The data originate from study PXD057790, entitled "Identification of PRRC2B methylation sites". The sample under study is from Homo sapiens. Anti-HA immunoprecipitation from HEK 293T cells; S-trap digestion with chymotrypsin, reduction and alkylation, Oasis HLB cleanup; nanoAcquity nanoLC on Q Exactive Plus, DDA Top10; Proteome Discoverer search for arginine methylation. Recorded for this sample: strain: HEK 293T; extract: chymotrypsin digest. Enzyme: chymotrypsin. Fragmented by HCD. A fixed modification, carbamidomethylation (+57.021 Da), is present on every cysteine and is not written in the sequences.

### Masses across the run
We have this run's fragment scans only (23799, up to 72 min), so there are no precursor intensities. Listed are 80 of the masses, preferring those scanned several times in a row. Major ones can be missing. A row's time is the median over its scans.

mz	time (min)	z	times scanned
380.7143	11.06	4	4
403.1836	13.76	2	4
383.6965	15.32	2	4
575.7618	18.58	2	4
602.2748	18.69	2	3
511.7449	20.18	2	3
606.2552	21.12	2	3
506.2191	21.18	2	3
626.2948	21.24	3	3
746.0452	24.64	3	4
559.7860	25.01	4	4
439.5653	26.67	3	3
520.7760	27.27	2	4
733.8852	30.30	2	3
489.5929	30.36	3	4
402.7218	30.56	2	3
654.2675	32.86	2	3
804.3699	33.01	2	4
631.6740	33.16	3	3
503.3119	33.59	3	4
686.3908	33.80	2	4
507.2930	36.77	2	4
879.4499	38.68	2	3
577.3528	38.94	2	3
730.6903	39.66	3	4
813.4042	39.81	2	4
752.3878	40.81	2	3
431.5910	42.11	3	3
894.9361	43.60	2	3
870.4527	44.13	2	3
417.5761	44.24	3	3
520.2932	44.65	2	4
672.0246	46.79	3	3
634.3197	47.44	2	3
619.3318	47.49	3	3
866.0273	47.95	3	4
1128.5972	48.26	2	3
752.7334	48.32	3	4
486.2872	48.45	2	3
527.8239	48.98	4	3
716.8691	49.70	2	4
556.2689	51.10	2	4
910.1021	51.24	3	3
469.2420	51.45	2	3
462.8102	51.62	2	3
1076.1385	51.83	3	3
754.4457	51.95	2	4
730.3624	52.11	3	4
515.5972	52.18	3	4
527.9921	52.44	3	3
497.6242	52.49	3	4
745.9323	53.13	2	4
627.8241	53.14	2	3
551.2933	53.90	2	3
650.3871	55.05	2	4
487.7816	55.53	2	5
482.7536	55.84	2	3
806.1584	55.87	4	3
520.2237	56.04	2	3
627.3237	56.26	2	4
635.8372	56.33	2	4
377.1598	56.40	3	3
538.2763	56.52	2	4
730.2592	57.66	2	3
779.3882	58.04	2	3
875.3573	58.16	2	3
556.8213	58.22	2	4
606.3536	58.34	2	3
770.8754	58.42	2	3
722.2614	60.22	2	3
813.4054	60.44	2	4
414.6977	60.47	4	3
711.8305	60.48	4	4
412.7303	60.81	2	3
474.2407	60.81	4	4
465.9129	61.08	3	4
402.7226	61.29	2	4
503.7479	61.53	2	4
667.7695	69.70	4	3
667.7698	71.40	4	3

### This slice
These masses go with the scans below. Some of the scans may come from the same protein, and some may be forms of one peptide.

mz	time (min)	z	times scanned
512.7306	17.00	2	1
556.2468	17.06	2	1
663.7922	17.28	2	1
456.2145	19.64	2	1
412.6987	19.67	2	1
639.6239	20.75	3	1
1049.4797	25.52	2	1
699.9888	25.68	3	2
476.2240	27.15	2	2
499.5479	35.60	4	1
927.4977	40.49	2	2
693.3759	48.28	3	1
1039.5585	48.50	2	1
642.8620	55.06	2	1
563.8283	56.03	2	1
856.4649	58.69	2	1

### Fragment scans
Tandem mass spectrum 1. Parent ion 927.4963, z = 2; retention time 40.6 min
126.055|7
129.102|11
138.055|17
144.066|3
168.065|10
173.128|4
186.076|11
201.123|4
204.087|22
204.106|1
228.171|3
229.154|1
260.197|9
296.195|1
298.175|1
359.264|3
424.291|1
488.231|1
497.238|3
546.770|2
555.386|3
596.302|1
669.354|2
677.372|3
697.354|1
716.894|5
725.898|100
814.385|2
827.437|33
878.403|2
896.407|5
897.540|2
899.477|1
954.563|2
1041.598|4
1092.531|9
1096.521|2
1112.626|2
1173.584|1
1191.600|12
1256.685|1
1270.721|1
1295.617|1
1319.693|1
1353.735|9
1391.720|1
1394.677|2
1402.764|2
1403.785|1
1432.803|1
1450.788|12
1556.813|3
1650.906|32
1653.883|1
Call: SLPPGSASGPTGSPVVKL plus O-linked sugar of composition HexNAc1 (+203.079 Da), site not determined
Certainty: probable
From: Protein PRRC2B (PRRC2B, Q5JSZ5)
Peak identities: 260.197: y2, 359.264: y3, 555.386: y5, 897.540: y9, 954.563: y10, 1041.598: y11, 1112.626: y12, 1256.685: y14, 1353.735: y15, 677.372: y15^2, 1450.788: y16, 725.898: y16^2, 201.123: b2, 298.175: b3, 697.354: b8, 1096.521: b13, 1391.720: b16, 716.894: y16-H2O^2, 173.128: a2, 669.354: a8, 138.055: ox HexNAc fragment, 144.066: ox HexNAc fragment, 168.065: ox HexNAc-2H2O, 186.076: ox HexNAc-H2O, 204.087: ox HexNAc, 1650.906: Y0, 228.171: internal VK, 296.195: internal PVV, 424.291: internal PVVK, 497.238: internal PPGSAS

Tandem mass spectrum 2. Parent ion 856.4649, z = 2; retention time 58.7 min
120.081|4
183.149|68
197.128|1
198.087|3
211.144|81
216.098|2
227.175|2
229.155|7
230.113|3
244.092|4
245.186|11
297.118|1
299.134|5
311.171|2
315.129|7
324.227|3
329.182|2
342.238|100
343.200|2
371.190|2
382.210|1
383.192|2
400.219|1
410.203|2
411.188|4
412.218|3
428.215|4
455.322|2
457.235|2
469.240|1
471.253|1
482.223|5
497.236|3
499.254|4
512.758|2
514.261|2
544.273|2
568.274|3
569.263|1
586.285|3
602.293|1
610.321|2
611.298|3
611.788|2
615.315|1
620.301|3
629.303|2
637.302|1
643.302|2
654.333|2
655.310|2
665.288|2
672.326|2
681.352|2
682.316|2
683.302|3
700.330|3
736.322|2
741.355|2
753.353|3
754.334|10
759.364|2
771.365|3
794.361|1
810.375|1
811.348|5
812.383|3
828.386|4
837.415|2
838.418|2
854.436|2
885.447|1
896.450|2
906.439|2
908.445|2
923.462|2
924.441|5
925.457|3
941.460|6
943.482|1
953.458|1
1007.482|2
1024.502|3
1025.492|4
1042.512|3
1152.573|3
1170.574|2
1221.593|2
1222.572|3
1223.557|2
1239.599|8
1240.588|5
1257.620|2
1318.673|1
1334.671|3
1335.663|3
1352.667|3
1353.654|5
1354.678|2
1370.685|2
Call: QDALASNAGLTQSIPIL
Certainty: secure
From: Protein PRRC2B (PRRC2B, Q5JSZ5)
Peak identities: 245.186: y2, 342.238: y3, 455.322: y4, 244.092: b2, 315.129: b3, 428.215: b4, 499.254: b5, 586.285: b6, 700.330: b7, 771.365: b8, 828.386: b9, 941.460: b10, 1042.512: b11, 1170.574: b12, 1257.620: b13, 1370.685: b14, 227.175: y2-H2O, 324.227: y3-H2O, 297.118: b3-H2O, 410.203: b4-H2O, 411.188: b4-NH3, 482.223: b5-NH3, 568.274: b6-H2O, 569.263: b6-NH3, 682.316: b7-H2O, 683.302: b7-NH3, 753.353: b8-H2O, 754.334: b8-NH3, 810.375: b9-H2O, 811.348: b9-NH3, 923.462: b10-H2O, 924.441: b10-NH3, 1024.502: b11-H2O, 1025.492: b11-NH3, 1152.573: b12-H2O, 1239.599: b13-H2O, 1240.588: b13-NH3, 1352.667: b14-H2O, 1353.654: b14-NH3, 216.098: a2, 400.219: a4, 471.253: a5, 672.326: a7, 183.149: internal IP-CO, 211.144: internal IP, 230.113: internal TQ, 311.171: internal QSI-H2O, 329.182: internal QSI, 343.200: internal LTQ, 371.190: internal DALA

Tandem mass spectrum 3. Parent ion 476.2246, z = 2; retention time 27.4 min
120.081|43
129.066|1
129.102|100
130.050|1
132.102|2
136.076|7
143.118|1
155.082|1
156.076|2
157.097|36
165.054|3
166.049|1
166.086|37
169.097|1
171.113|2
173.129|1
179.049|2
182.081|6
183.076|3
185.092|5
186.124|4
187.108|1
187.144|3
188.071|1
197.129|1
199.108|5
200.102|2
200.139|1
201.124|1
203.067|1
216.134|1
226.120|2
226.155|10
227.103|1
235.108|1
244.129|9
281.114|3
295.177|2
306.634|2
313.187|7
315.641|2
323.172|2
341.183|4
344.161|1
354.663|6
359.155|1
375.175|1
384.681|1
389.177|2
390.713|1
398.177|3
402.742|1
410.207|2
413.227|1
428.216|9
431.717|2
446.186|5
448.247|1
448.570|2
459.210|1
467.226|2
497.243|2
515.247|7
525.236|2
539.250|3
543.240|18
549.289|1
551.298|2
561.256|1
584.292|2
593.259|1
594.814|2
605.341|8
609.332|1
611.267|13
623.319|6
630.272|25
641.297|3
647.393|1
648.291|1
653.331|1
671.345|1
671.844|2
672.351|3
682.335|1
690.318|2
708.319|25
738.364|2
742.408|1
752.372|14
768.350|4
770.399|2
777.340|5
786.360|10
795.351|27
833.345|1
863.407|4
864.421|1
Call: GVSPKDSDF
Certainty: probable
From: Protein PRRC2B (PRRC2B, Q5JSZ5)
Peak identities: 166.086: y1, 281.114: y2, 611.267: y5, 708.319: y6, 354.663: y6^2, 795.351: y7, 398.177: y7^2, 157.097: b2, 244.129: b3, 341.183: b4, 786.360: b8, 593.259: y5-H2O, 777.340: y7-H2O, 389.177: y7-H2O^2, 226.120: b3-H2O, 323.172: b4-H2O, 653.331: b7-H2O, 768.350: b8-H2O, 384.681: b8-H2O^2, 129.102: a2, 216.134: a3, 313.187: a4, 169.097: internal VS-H2O, 185.092: internal SP, 187.108: internal VS, 203.067: internal DS, 226.155: internal PK, 428.216: internal SPKD, 446.186: internal KDSD, 543.240: internal PKDSD, 120.081: imm. F

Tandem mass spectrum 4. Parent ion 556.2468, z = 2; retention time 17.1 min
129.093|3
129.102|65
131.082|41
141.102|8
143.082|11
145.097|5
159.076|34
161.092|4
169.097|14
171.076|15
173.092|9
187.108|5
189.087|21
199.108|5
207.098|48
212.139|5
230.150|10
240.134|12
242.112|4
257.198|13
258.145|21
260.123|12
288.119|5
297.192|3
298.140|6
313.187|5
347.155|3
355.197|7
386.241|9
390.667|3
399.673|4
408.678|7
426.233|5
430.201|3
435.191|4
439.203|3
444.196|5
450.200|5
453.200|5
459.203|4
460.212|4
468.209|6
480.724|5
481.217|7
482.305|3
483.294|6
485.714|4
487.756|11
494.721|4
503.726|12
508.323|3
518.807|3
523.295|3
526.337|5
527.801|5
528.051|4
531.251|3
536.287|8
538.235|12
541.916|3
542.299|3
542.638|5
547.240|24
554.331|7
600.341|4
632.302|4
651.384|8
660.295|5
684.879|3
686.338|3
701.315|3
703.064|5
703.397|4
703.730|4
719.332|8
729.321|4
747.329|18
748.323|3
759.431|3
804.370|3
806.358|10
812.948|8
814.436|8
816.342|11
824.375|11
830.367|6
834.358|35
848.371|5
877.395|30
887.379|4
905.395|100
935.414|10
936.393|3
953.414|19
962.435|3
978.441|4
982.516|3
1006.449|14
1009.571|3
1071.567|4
Call: SAESRESSATS
Certainty: secure
From: Protein PRRC2B (PRRC2B, Q5JSZ5)
Peak identities: 207.098: y2, 824.375: y8, 953.414: y9, 159.076: b2, 288.119: b3, 531.251: b5, 660.295: b6, 747.329: b7, 834.358: b8, 905.395: b9, 453.200: b9^2, 1006.449: b10, 503.726: b10^2, 189.087: y2-H2O, 347.155: y4-H2O, 719.332: y7-H2O, 806.358: y8-H2O, 935.414: y9-H2O, 936.393: y9-NH3, 468.209: y9-H2O^2, 729.321: b7-H2O, 816.342: b8-H2O, 408.678: b8-H2O^2, 887.379: b9-H2O, 444.196: b9-H2O^2, 494.721: b10-H2O^2, 131.082: a2, 260.123: a3, 632.302: a6, 877.395: a9, 547.240: prec-H2O^2, 145.097: internal AT-CO, 173.092: internal AT, 460.212: internal SRES

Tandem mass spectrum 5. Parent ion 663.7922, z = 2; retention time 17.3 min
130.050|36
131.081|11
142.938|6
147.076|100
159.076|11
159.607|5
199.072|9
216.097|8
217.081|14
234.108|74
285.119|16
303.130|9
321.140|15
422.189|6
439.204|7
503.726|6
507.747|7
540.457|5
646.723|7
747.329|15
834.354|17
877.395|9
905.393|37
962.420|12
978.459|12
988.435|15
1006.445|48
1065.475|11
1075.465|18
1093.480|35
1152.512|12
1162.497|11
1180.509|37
Relative to scan 4, the neutral mass is about 215.09 Da heavier. Shared peaks include that scan's b2, b7, b8, b9, b10 and b10^2. Moved by the same mass: scan 4's y2 to 422.189 (y4 here).
Call: SAESRESSATSSQ
Certainty: secure
From: Protein PRRC2B (PRRC2B, Q5JSZ5)
Peak identities: 147.076: y1, 234.108: y2, 321.140: y3, 422.189: y4, 159.076: b2, 747.329: b7, 834.354: b8, 905.393: b9, 1006.445: b10, 503.726: b10^2, 1093.480: b11, 1180.509: b12, 130.050: y1-NH3, 216.097: y2-H2O, 217.081: y2-NH3, 303.130: y3-H2O, 988.435: b10-H2O, 1075.465: b11-H2O, 1162.497: b12-H2O, 131.081: a2, 1065.475: a11, 1152.512: a12

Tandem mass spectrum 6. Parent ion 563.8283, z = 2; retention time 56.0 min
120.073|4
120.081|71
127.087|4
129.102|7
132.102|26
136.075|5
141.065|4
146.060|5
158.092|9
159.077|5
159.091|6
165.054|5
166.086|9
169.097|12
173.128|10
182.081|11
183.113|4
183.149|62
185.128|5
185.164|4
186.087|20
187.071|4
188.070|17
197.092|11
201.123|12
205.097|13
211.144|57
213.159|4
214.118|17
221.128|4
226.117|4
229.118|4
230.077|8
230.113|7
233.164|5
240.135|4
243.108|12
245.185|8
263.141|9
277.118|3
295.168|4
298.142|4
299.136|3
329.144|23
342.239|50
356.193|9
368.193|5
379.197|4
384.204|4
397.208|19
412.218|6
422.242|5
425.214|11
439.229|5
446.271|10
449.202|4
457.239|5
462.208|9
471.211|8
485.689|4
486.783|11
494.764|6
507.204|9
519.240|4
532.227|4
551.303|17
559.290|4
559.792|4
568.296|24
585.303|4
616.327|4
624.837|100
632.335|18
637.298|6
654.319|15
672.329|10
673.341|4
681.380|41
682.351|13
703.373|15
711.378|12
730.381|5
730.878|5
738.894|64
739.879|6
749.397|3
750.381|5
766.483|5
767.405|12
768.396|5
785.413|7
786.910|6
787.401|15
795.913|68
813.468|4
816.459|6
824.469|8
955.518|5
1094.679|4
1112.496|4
Against scan 2, this peptide measures about 585.27 Da lighter. Recurring here: that scan's y2 and y3. Shifted by that mass: that scan's b8 to 186.087 (b2 here), b9 to 243.108 (b3 here), b10 to 356.193 (b4 here), b11 to 457.239 (b5 here), b12 to 585.303 (b6 here).
Call: NAGLTQSIPIL
Certainty: secure
From: Protein PRRC2B (PRRC2B, Q5JSZ5)
Peak identities: 132.102: y1, 245.185: y2, 342.239: y3, 186.087: b2, 243.108: b3, 356.193: b4, 457.239: b5, 585.303: b6, 672.329: b7, 785.413: b8, 439.229: b5-H2O, 654.319: b7-H2O, 767.405: b8-H2O, 158.092: a2

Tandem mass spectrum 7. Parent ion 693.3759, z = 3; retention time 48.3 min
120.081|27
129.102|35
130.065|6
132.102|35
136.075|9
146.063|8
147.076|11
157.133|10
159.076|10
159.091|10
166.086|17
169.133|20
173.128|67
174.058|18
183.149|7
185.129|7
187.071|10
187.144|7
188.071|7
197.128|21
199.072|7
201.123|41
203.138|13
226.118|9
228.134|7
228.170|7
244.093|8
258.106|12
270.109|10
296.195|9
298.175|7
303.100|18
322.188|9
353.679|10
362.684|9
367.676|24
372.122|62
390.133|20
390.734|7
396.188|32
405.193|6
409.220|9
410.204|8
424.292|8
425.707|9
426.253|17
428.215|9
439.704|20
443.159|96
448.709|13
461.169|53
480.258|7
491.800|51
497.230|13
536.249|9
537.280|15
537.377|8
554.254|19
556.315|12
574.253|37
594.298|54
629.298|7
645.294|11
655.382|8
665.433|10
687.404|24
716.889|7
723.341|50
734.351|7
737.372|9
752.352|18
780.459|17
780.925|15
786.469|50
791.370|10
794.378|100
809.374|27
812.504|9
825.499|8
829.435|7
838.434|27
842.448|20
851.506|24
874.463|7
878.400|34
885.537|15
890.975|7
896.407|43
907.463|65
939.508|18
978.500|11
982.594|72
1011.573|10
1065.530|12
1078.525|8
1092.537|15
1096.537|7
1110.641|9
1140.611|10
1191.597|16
Call: SLPPGSASGPTGSPVVKLQDAL
Certainty: probable
From: Protein PRRC2B (PRRC2B, Q5JSZ5)
Peak identities: 132.102: y1, 203.138: y2, 687.404: y6, 786.469: y7, 885.537: y8, 982.594: y9, 491.800: y9^2, 842.448: y18^2, 890.975: y19^2, 939.508: y20^2, 201.123: b2, 298.175: b3, 1096.537: b13, 185.129: y2-H2O, 428.215: y4-H2O, 1078.525: b13-H2O, 173.128: a2, 296.195: internal PVV, 410.204: internal PPGSA, 424.292: internal PVVK, 537.377: internal PVVKL, 665.433: internal PVVKLQ

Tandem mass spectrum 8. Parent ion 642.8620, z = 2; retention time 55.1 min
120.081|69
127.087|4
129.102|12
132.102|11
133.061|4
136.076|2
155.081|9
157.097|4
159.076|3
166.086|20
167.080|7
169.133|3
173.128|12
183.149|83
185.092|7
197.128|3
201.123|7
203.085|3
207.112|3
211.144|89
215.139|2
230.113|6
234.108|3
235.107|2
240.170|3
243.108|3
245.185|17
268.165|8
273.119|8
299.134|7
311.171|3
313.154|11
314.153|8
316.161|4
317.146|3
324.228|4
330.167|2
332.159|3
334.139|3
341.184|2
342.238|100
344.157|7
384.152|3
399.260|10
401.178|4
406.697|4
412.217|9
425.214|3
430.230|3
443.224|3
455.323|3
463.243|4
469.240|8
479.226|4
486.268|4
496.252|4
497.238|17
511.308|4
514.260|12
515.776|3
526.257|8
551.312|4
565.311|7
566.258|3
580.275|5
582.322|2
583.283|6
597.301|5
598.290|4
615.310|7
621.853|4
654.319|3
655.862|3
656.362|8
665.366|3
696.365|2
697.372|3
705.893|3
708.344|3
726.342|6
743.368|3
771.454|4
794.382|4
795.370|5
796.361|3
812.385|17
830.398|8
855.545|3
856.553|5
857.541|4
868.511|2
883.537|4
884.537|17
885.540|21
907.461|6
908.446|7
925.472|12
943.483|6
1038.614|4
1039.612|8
Against scan 6, this peptide measures about 158.07 Da heavier. The peaks in common include that scan's y1, y2 and y3. Moved by the same mass: scan 6's b2 to 344.157 (b4 here), b3 to 401.178 (b5 here), b4 to 514.260 (b6 here), b5 to 615.310 (b7 here), b6 to 743.368 (b8 here).
Call: ASNAGLTQSIPIL
Certainty: secure
From: Protein PRRC2B (PRRC2B, Q5JSZ5)
Peak identities: 132.102: y1, 245.185: y2, 342.238: y3, 455.323: y4, 771.454: y7, 884.537: y8, 159.076: b2, 273.119: b3, 344.157: b4, 401.178: b5, 514.260: b6, 615.310: b7, 743.368: b8, 830.398: b9, 943.483: b10, 324.228: y3-H2O, 384.152: b5-NH3, 496.252: b6-H2O, 497.238: b6-NH3, 597.301: b7-H2O, 726.342: b8-NH3, 812.385: b9-H2O, 925.472: b10-H2O, 316.161: a4, 486.268: a6, 243.108: internal NAG, 299.134: internal TQS-H2O, 317.146: internal TQS, 430.230: internal LTQS

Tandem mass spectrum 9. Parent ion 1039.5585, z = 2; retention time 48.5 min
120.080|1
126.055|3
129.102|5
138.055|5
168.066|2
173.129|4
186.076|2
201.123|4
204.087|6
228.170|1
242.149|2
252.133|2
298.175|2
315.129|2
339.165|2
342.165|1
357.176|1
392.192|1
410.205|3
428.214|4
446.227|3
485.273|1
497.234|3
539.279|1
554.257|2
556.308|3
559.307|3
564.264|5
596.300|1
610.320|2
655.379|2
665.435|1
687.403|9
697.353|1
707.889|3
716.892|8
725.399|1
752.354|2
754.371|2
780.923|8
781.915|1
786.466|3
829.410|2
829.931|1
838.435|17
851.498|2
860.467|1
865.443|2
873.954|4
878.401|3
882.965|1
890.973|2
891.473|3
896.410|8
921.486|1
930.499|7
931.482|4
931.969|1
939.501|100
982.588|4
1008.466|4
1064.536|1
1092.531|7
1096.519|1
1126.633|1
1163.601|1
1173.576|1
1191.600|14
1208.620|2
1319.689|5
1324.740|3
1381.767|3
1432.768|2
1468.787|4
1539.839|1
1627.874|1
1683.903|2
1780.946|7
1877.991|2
Same neutral mass as scan 7, at another charge and at about the same time. Recurring here: that scan's b2, b3, b13, y6, y7, y9, y19^2 and y20^2.
Call: SLPPGSASGPTGSPVVKLQDAL
Certainty: secure
From: Protein PRRC2B (PRRC2B, Q5JSZ5)
Peak identities: 446.227: y4, 559.307: y5, 687.403: y6, 786.466: y7, 982.588: y9, 1126.633: y11, 1324.740: y13, 1381.767: y14, 1468.787: y15, 1539.839: y16, 1683.903: y18, 1780.946: y19, 890.973: y19^2, 1877.991: y20, 939.501: y20^2, 201.123: b2, 298.175: b3, 539.279: b6, 610.320: b7, 697.353: b8, 754.371: b9, 1096.519: b13, 428.214: y4-H2O, 930.499: y20-H2O^2, 173.129: a2, 228.170: internal VK, 242.149: internal LQ, 252.133: internal PPG, 315.129: internal QDA, 339.165: internal PPGS, 357.176: internal LQD, 410.205: internal PPGSA, 485.273: internal KLQD, 497.234: internal PPGSAS, 665.435: internal PVVKLQ, 891.473: y19^2 M+1

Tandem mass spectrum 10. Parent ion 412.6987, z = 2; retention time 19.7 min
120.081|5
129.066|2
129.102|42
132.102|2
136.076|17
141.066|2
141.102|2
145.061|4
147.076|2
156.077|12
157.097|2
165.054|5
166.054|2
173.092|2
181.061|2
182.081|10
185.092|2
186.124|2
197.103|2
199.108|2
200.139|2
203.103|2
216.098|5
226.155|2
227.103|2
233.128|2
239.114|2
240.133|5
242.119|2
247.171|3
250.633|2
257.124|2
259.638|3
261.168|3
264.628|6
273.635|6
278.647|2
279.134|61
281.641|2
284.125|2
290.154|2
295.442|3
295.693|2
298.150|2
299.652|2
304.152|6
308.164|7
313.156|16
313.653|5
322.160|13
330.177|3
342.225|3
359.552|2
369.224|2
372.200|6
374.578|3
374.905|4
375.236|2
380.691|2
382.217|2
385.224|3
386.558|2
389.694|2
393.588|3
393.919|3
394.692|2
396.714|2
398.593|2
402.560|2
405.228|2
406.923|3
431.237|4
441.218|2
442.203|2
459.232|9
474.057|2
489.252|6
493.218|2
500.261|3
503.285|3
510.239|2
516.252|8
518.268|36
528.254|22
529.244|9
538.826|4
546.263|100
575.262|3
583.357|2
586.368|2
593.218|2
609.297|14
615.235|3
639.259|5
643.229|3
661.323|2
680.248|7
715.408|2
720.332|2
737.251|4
Call: SQRSSPY
Certainty: secure
From: Protein PRRC2B (PRRC2B, Q5JSZ5)
Peak identities: 182.081: y1, 279.134: y2, 609.297: y5, 216.098: b2, 372.200: b3, 459.232: b4, 546.263: b5, 273.635: b5^2, 322.160: b6^2, 720.332: y6-NH3, 441.218: b4-H2O, 442.203: b4-NH3, 528.254: b5-H2O, 264.628: b5-H2O^2, 313.156: b6-H2O^2, 431.237: a4, 518.268: a5, 157.097: internal SP-CO, 185.092: internal SP, 136.076: imm. Y

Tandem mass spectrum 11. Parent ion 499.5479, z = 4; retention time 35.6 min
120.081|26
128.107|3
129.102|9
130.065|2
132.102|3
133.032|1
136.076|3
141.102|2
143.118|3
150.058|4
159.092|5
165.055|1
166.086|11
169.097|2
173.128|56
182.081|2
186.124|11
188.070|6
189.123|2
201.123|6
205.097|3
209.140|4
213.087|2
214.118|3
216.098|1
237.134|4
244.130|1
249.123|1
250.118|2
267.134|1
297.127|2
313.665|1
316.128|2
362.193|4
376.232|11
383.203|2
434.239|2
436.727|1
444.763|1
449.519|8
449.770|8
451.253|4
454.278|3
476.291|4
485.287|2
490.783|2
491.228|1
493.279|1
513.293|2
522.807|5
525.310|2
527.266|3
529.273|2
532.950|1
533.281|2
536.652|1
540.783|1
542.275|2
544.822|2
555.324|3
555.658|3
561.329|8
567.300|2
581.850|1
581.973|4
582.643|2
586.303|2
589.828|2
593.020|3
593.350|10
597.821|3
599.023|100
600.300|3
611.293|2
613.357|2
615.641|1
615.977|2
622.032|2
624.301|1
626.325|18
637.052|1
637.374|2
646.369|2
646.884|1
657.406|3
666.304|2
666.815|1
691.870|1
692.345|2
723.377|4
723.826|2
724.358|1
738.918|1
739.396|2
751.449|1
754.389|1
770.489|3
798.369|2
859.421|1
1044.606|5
Call: SIPILRRDHHIQRAIGL
Certainty: probable
From: Protein PRRC2B (PRRC2B, Q5JSZ5)
Peak identities: 132.102: y1, 189.123: y2, 657.406: y6, 770.489: y7, 454.278: y8^2, 1044.606: y9, 522.807: y9^2, 599.023: y15^3, 449.519: y15^4, 201.123: b2, 476.291: b8^2, 544.822: b9^2, 622.032: b16^3, 173.128: a2, 449.770: y15^4 M+1

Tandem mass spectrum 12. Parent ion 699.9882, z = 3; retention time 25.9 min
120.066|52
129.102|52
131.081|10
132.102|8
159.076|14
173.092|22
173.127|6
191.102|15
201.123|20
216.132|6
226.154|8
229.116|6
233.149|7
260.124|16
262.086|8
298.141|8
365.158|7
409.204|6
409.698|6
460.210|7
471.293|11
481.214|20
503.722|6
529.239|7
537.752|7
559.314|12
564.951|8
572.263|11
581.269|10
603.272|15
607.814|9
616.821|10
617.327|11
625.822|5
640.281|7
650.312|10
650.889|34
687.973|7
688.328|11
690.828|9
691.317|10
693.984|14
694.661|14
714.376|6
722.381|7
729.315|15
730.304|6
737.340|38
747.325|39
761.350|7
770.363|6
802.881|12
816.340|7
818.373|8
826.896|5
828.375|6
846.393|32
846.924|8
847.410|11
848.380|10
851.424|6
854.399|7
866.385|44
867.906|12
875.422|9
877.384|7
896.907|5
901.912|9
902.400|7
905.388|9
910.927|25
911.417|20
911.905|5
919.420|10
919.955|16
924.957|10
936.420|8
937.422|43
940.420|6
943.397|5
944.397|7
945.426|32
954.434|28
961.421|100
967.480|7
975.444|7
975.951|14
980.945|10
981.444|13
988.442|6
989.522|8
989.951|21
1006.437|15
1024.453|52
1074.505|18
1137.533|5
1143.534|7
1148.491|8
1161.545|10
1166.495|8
Call: KSSQGDSGVDLSAESRESSAT
Certainty: secure
From: Protein PRRC2B (PRRC2B, Q5JSZ5)
Peak identities: 120.066: y1, 191.102: y2, 650.312: y6, 737.340: y7, 866.385: y8, 937.422: y9, 1024.453: y10, 1137.533: y11, 216.132: b2, 603.272: b6, 747.325: b8, 846.393: b9, 961.421: b10, 481.214: b10^2, 1074.505: b11, 537.752: b11^2, 1161.545: b12, 581.269: b12^2, 802.881: b16^2, 954.434: b19^2, 989.951: b20^2, 173.092: y2-H2O, 260.124: y3-H2O, 848.380: y8-H2O, 919.420: y9-H2O, 460.210: y9-H2O^2, 1006.437: y10-H2O, 503.722: y10-H2O^2, 729.315: b8-H2O, 730.304: b8-NH3, 365.158: b8-H2O^2, 828.375: b9-H2O, 944.397: b10-NH3, 529.239: b11-NH3^2, 1143.534: b12-H2O, 572.263: b12-H2O^2, 901.912: b18-H2O^2, 902.400: b18-NH3^2, 945.426: b19-H2O^2, 980.945: b20-H2O^2, 981.444: b20-NH3^2, 693.984: prec-H2O^3, 131.081: internal SA-CO, 159.076: internal SA, 173.127: internal LS-CO, 201.123: internal LS, 229.116: internal DL

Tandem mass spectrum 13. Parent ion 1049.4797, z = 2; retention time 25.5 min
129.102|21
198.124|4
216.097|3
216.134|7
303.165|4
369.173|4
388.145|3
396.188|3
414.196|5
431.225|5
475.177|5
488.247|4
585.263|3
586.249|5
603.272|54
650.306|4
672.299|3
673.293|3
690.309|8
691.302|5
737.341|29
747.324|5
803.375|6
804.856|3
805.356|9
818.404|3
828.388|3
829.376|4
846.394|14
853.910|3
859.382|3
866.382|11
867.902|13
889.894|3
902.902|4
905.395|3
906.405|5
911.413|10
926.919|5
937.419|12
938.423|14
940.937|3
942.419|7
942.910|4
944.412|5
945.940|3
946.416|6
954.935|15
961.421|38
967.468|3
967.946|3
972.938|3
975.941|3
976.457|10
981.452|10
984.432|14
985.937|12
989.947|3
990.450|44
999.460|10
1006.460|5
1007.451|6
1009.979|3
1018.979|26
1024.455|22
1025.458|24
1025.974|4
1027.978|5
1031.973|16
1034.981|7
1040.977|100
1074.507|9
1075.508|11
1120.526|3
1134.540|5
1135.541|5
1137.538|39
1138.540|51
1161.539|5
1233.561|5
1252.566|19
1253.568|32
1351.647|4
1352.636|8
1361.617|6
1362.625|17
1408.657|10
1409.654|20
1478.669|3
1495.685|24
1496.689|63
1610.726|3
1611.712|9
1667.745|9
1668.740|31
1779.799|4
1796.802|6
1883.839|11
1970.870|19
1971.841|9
The same neutral mass as scan 12, in a different charge state and at about the same time. Recurring here: scan 12's b12, b20^2, y6, y7, y8, y9, y10 and y11.
Call: KSSQGDSGVDLSAESRESSAT
Certainty: secure
From: Protein PRRC2B (PRRC2B, Q5JSZ5)
Peak identities: 650.306: y6, 737.341: y7, 866.382: y8, 937.419: y9, 1024.455: y10, 1137.538: y11, 1252.566: y12, 1351.647: y13, 1408.657: y14, 1495.685: y15, 1610.726: y16, 1667.745: y17, 216.134: b2, 303.165: b3, 431.225: b4, 488.247: b5, 603.272: b6, 690.309: b7, 747.324: b8, 846.394: b9, 961.421: b10, 1074.507: b11, 1161.539: b12, 1361.617: b14, 989.947: b20^2, 1478.669: y15-NH3, 889.894: y18-NH3^2, 198.124: b2-H2O, 414.196: b4-NH3, 585.263: b6-H2O, 586.249: b6-NH3, 672.299: b7-H2O, 828.388: b9-H2O, 829.376: b9-NH3, 818.404: a9, 1040.977: prec-NH3^2, 216.097: internal SQ, 388.145: internal SQGD, 938.423: y9 M+1, 1025.458: y10 M+1, 1075.508: b11 M+1, 1138.540: y11 M+1

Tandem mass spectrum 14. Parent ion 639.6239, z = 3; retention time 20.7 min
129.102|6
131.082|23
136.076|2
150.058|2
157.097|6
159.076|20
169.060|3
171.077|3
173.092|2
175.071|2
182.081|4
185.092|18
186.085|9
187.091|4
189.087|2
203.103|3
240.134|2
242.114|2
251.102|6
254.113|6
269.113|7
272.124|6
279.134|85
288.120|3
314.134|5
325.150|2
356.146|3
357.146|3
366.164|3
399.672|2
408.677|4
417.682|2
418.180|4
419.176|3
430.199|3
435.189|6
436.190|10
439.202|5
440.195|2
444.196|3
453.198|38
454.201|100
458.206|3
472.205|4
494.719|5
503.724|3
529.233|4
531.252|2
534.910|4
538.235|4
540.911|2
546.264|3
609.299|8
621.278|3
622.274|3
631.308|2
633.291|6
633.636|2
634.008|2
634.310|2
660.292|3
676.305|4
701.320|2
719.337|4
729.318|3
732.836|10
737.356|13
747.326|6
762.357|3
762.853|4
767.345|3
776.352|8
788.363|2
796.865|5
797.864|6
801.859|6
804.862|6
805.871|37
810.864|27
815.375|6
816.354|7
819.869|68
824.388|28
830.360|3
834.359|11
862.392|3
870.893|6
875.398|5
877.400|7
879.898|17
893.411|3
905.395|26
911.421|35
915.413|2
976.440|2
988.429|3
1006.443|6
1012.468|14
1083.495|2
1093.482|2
Compared with scan 5, the neutral mass is about 590.28 Da heavier. Recurring here: that scan's b2, b7, b8, b9, b10, b10^2 and b11. Moved by the same mass: scan 5's y1 to 737.356 (y6 here), y2 to 824.388 (y7 here), y3 to 911.421 (y8 here), y4 to 1012.468 (y9 here).
Call: SAESRESSATSSQRSSPY
Certainty: secure
From: Protein PRRC2B (PRRC2B, Q5JSZ5)
Peak identities: 182.081: y1, 279.134: y2, 366.164: y3, 453.198: y4, 609.299: y5, 737.356: y6, 824.388: y7, 911.421: y8, 1012.468: y9, 815.375: y15^2, 879.898: y16^2, 915.413: y17^2, 159.076: b2, 288.120: b3, 531.252: b5, 660.292: b6, 747.326: b7, 834.359: b8, 417.682: b8^2, 905.395: b9, 1006.443: b10, 503.724: b10^2, 1093.482: b11, 732.836: b14^2, 776.352: b15^2, 819.869: b16^2, 435.189: y4-H2O, 893.411: y8-H2O, 762.853: y14-H2O^2, 870.893: y16-H2O^2, 729.318: b7-H2O, 816.354: b8-H2O, 408.677: b8-H2O^2, 444.196: b9-H2O^2, 988.429: b10-H2O, 494.719: b10-H2O^2, 538.235: b11-H2O^2, 767.345: b15-H2O^2, 810.864: b16-H2O^2, 131.082: a2, 877.400: a9, 157.097: internal SP-CO, 171.077: internal TS-H2O, 173.092: internal AT, 175.071: internal SS, 185.092: internal SP, 189.087: internal TS, 254.113: internal SSP-H2O, 272.124: internal SSP, 136.076: imm. Y

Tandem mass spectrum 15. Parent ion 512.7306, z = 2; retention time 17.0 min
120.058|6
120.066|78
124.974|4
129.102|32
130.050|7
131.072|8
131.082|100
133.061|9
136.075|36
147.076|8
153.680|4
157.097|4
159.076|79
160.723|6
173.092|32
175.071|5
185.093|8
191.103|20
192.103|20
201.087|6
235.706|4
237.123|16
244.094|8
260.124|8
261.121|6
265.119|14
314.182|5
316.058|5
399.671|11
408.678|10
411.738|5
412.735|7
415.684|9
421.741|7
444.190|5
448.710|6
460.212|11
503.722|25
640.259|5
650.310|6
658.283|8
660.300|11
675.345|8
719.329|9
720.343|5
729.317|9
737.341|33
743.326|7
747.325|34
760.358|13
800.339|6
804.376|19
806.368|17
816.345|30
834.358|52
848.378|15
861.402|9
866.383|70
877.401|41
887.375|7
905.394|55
Compared with scan 4, the neutral mass is about 87.03 Da lighter. Recurring here: scan 4's b2, b6, b7, b8 and b9. Moved by the same mass: that scan's y2 to 120.066 (y1 here), y8 to 737.341 (y7 here), y9 to 866.383 (y8 here).
Call: SAESRESSAT
Certainty: secure
From: Protein PRRC2B (PRRC2B, Q5JSZ5)
Peak identities: 120.066: y1, 191.103: y2, 650.310: y6, 737.341: y7, 866.383: y8, 159.076: b2, 660.300: b6, 747.325: b7, 834.358: b8, 905.394: b9, 173.092: y2-H2O, 719.329: y7-H2O, 848.378: y8-H2O, 460.212: y9-H2O^2, 729.317: b7-H2O, 816.345: b8-H2O, 408.678: b8-H2O^2, 131.082: a2, 260.124: a3, 806.368: a8, 877.401: a9, 503.722: prec-H2O^2, 147.076: internal SS-CO, 175.071: internal SS, 201.087: internal AE

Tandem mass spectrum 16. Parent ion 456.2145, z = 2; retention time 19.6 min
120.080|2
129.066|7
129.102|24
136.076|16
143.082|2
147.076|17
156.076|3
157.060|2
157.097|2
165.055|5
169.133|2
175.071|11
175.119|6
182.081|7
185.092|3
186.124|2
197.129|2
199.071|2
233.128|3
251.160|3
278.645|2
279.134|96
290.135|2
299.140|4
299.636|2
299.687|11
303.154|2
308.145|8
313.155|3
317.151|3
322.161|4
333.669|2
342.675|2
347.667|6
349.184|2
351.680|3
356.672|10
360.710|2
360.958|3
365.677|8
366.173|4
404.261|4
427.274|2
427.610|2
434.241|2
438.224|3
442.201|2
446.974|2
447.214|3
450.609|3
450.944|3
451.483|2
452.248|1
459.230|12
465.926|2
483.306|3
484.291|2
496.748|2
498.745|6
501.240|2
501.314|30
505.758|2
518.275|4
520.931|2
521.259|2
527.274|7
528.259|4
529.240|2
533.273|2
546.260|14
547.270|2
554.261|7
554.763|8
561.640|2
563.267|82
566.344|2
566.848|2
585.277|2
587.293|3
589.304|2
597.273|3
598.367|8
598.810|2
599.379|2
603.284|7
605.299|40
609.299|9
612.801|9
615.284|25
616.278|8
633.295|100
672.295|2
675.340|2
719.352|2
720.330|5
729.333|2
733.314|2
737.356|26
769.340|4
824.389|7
Compared with scan 10, the neutral mass is about 87.03 Da heavier. Shared peaks include that scan's y1, y2 and y5. Moved by the same mass, divided by the ion's charge: that scan's b3 to 459.230 (b4 here), b4 to 546.260 (b5 here), b5 to 633.295 (b6 here), b5^2 to 317.151 (b6^2 here), b6^2 to 365.677 (b7^2 here).
Call: SSQRSSPY
Certainty: secure
From: Protein PRRC2B (PRRC2B, Q5JSZ5)
Peak identities: 182.081: y1, 279.134: y2, 609.299: y5, 737.356: y6, 824.389: y7, 175.071: b2, 459.230: b4, 546.260: b5, 633.295: b6, 317.151: b6^2, 365.677: b7^2, 719.352: y6-H2O, 720.330: y6-NH3, 157.060: b2-H2O, 442.201: b4-NH3, 529.240: b5-NH3, 615.284: b6-H2O, 308.145: b6-H2O^2, 356.672: b7-H2O^2, 147.076: a2, 605.299: a6, 447.214: prec-H2O^2, 157.097: internal SP-CO, 185.092: internal SP, 136.076: imm. Y

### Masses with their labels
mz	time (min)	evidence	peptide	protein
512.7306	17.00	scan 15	SAESRESSAT	PRRC2B
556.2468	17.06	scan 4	SAESRESSATS	PRRC2B
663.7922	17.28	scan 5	SAESRESSATSSQ	PRRC2B
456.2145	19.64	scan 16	SSQRSSPY	PRRC2B
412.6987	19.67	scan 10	SQRSSPY	PRRC2B
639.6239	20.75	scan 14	SAESRESSATSSQRSSPY	PRRC2B
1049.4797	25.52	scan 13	KSSQGDSGVDLSAESRESSAT	PRRC2B
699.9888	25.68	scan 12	KSSQGDSGVDLSAESRESSAT	PRRC2B
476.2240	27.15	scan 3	GVSPKDSDF	PRRC2B
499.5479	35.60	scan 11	SIPILRRDHHIQRAIGL	PRRC2B
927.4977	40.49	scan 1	SLPPGSASGPTGSPVVKL + O-linked sugar of composition HexNAc1 (+203.079 Da) (site open)	PRRC2B
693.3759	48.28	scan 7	SLPPGSASGPTGSPVVKLQDAL	PRRC2B
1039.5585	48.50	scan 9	SLPPGSASGPTGSPVVKLQDAL	PRRC2B
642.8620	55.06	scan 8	ASNAGLTQSIPIL	PRRC2B
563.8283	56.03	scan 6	NAGLTQSIPIL	PRRC2B
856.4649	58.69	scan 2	QDALASNAGLTQSIPIL	PRRC2B

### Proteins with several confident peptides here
- Scans 1, 2, 3, 4, 5, 6, 7, 8, 9, 10, 11, 12, 13, 14, 15 and 16: 14 peptides of Protein PRRC2B (PRRC2B, Q5JSZ5). These scans cover residues 1665-1693 and 1787-1842 of its 2229 residues.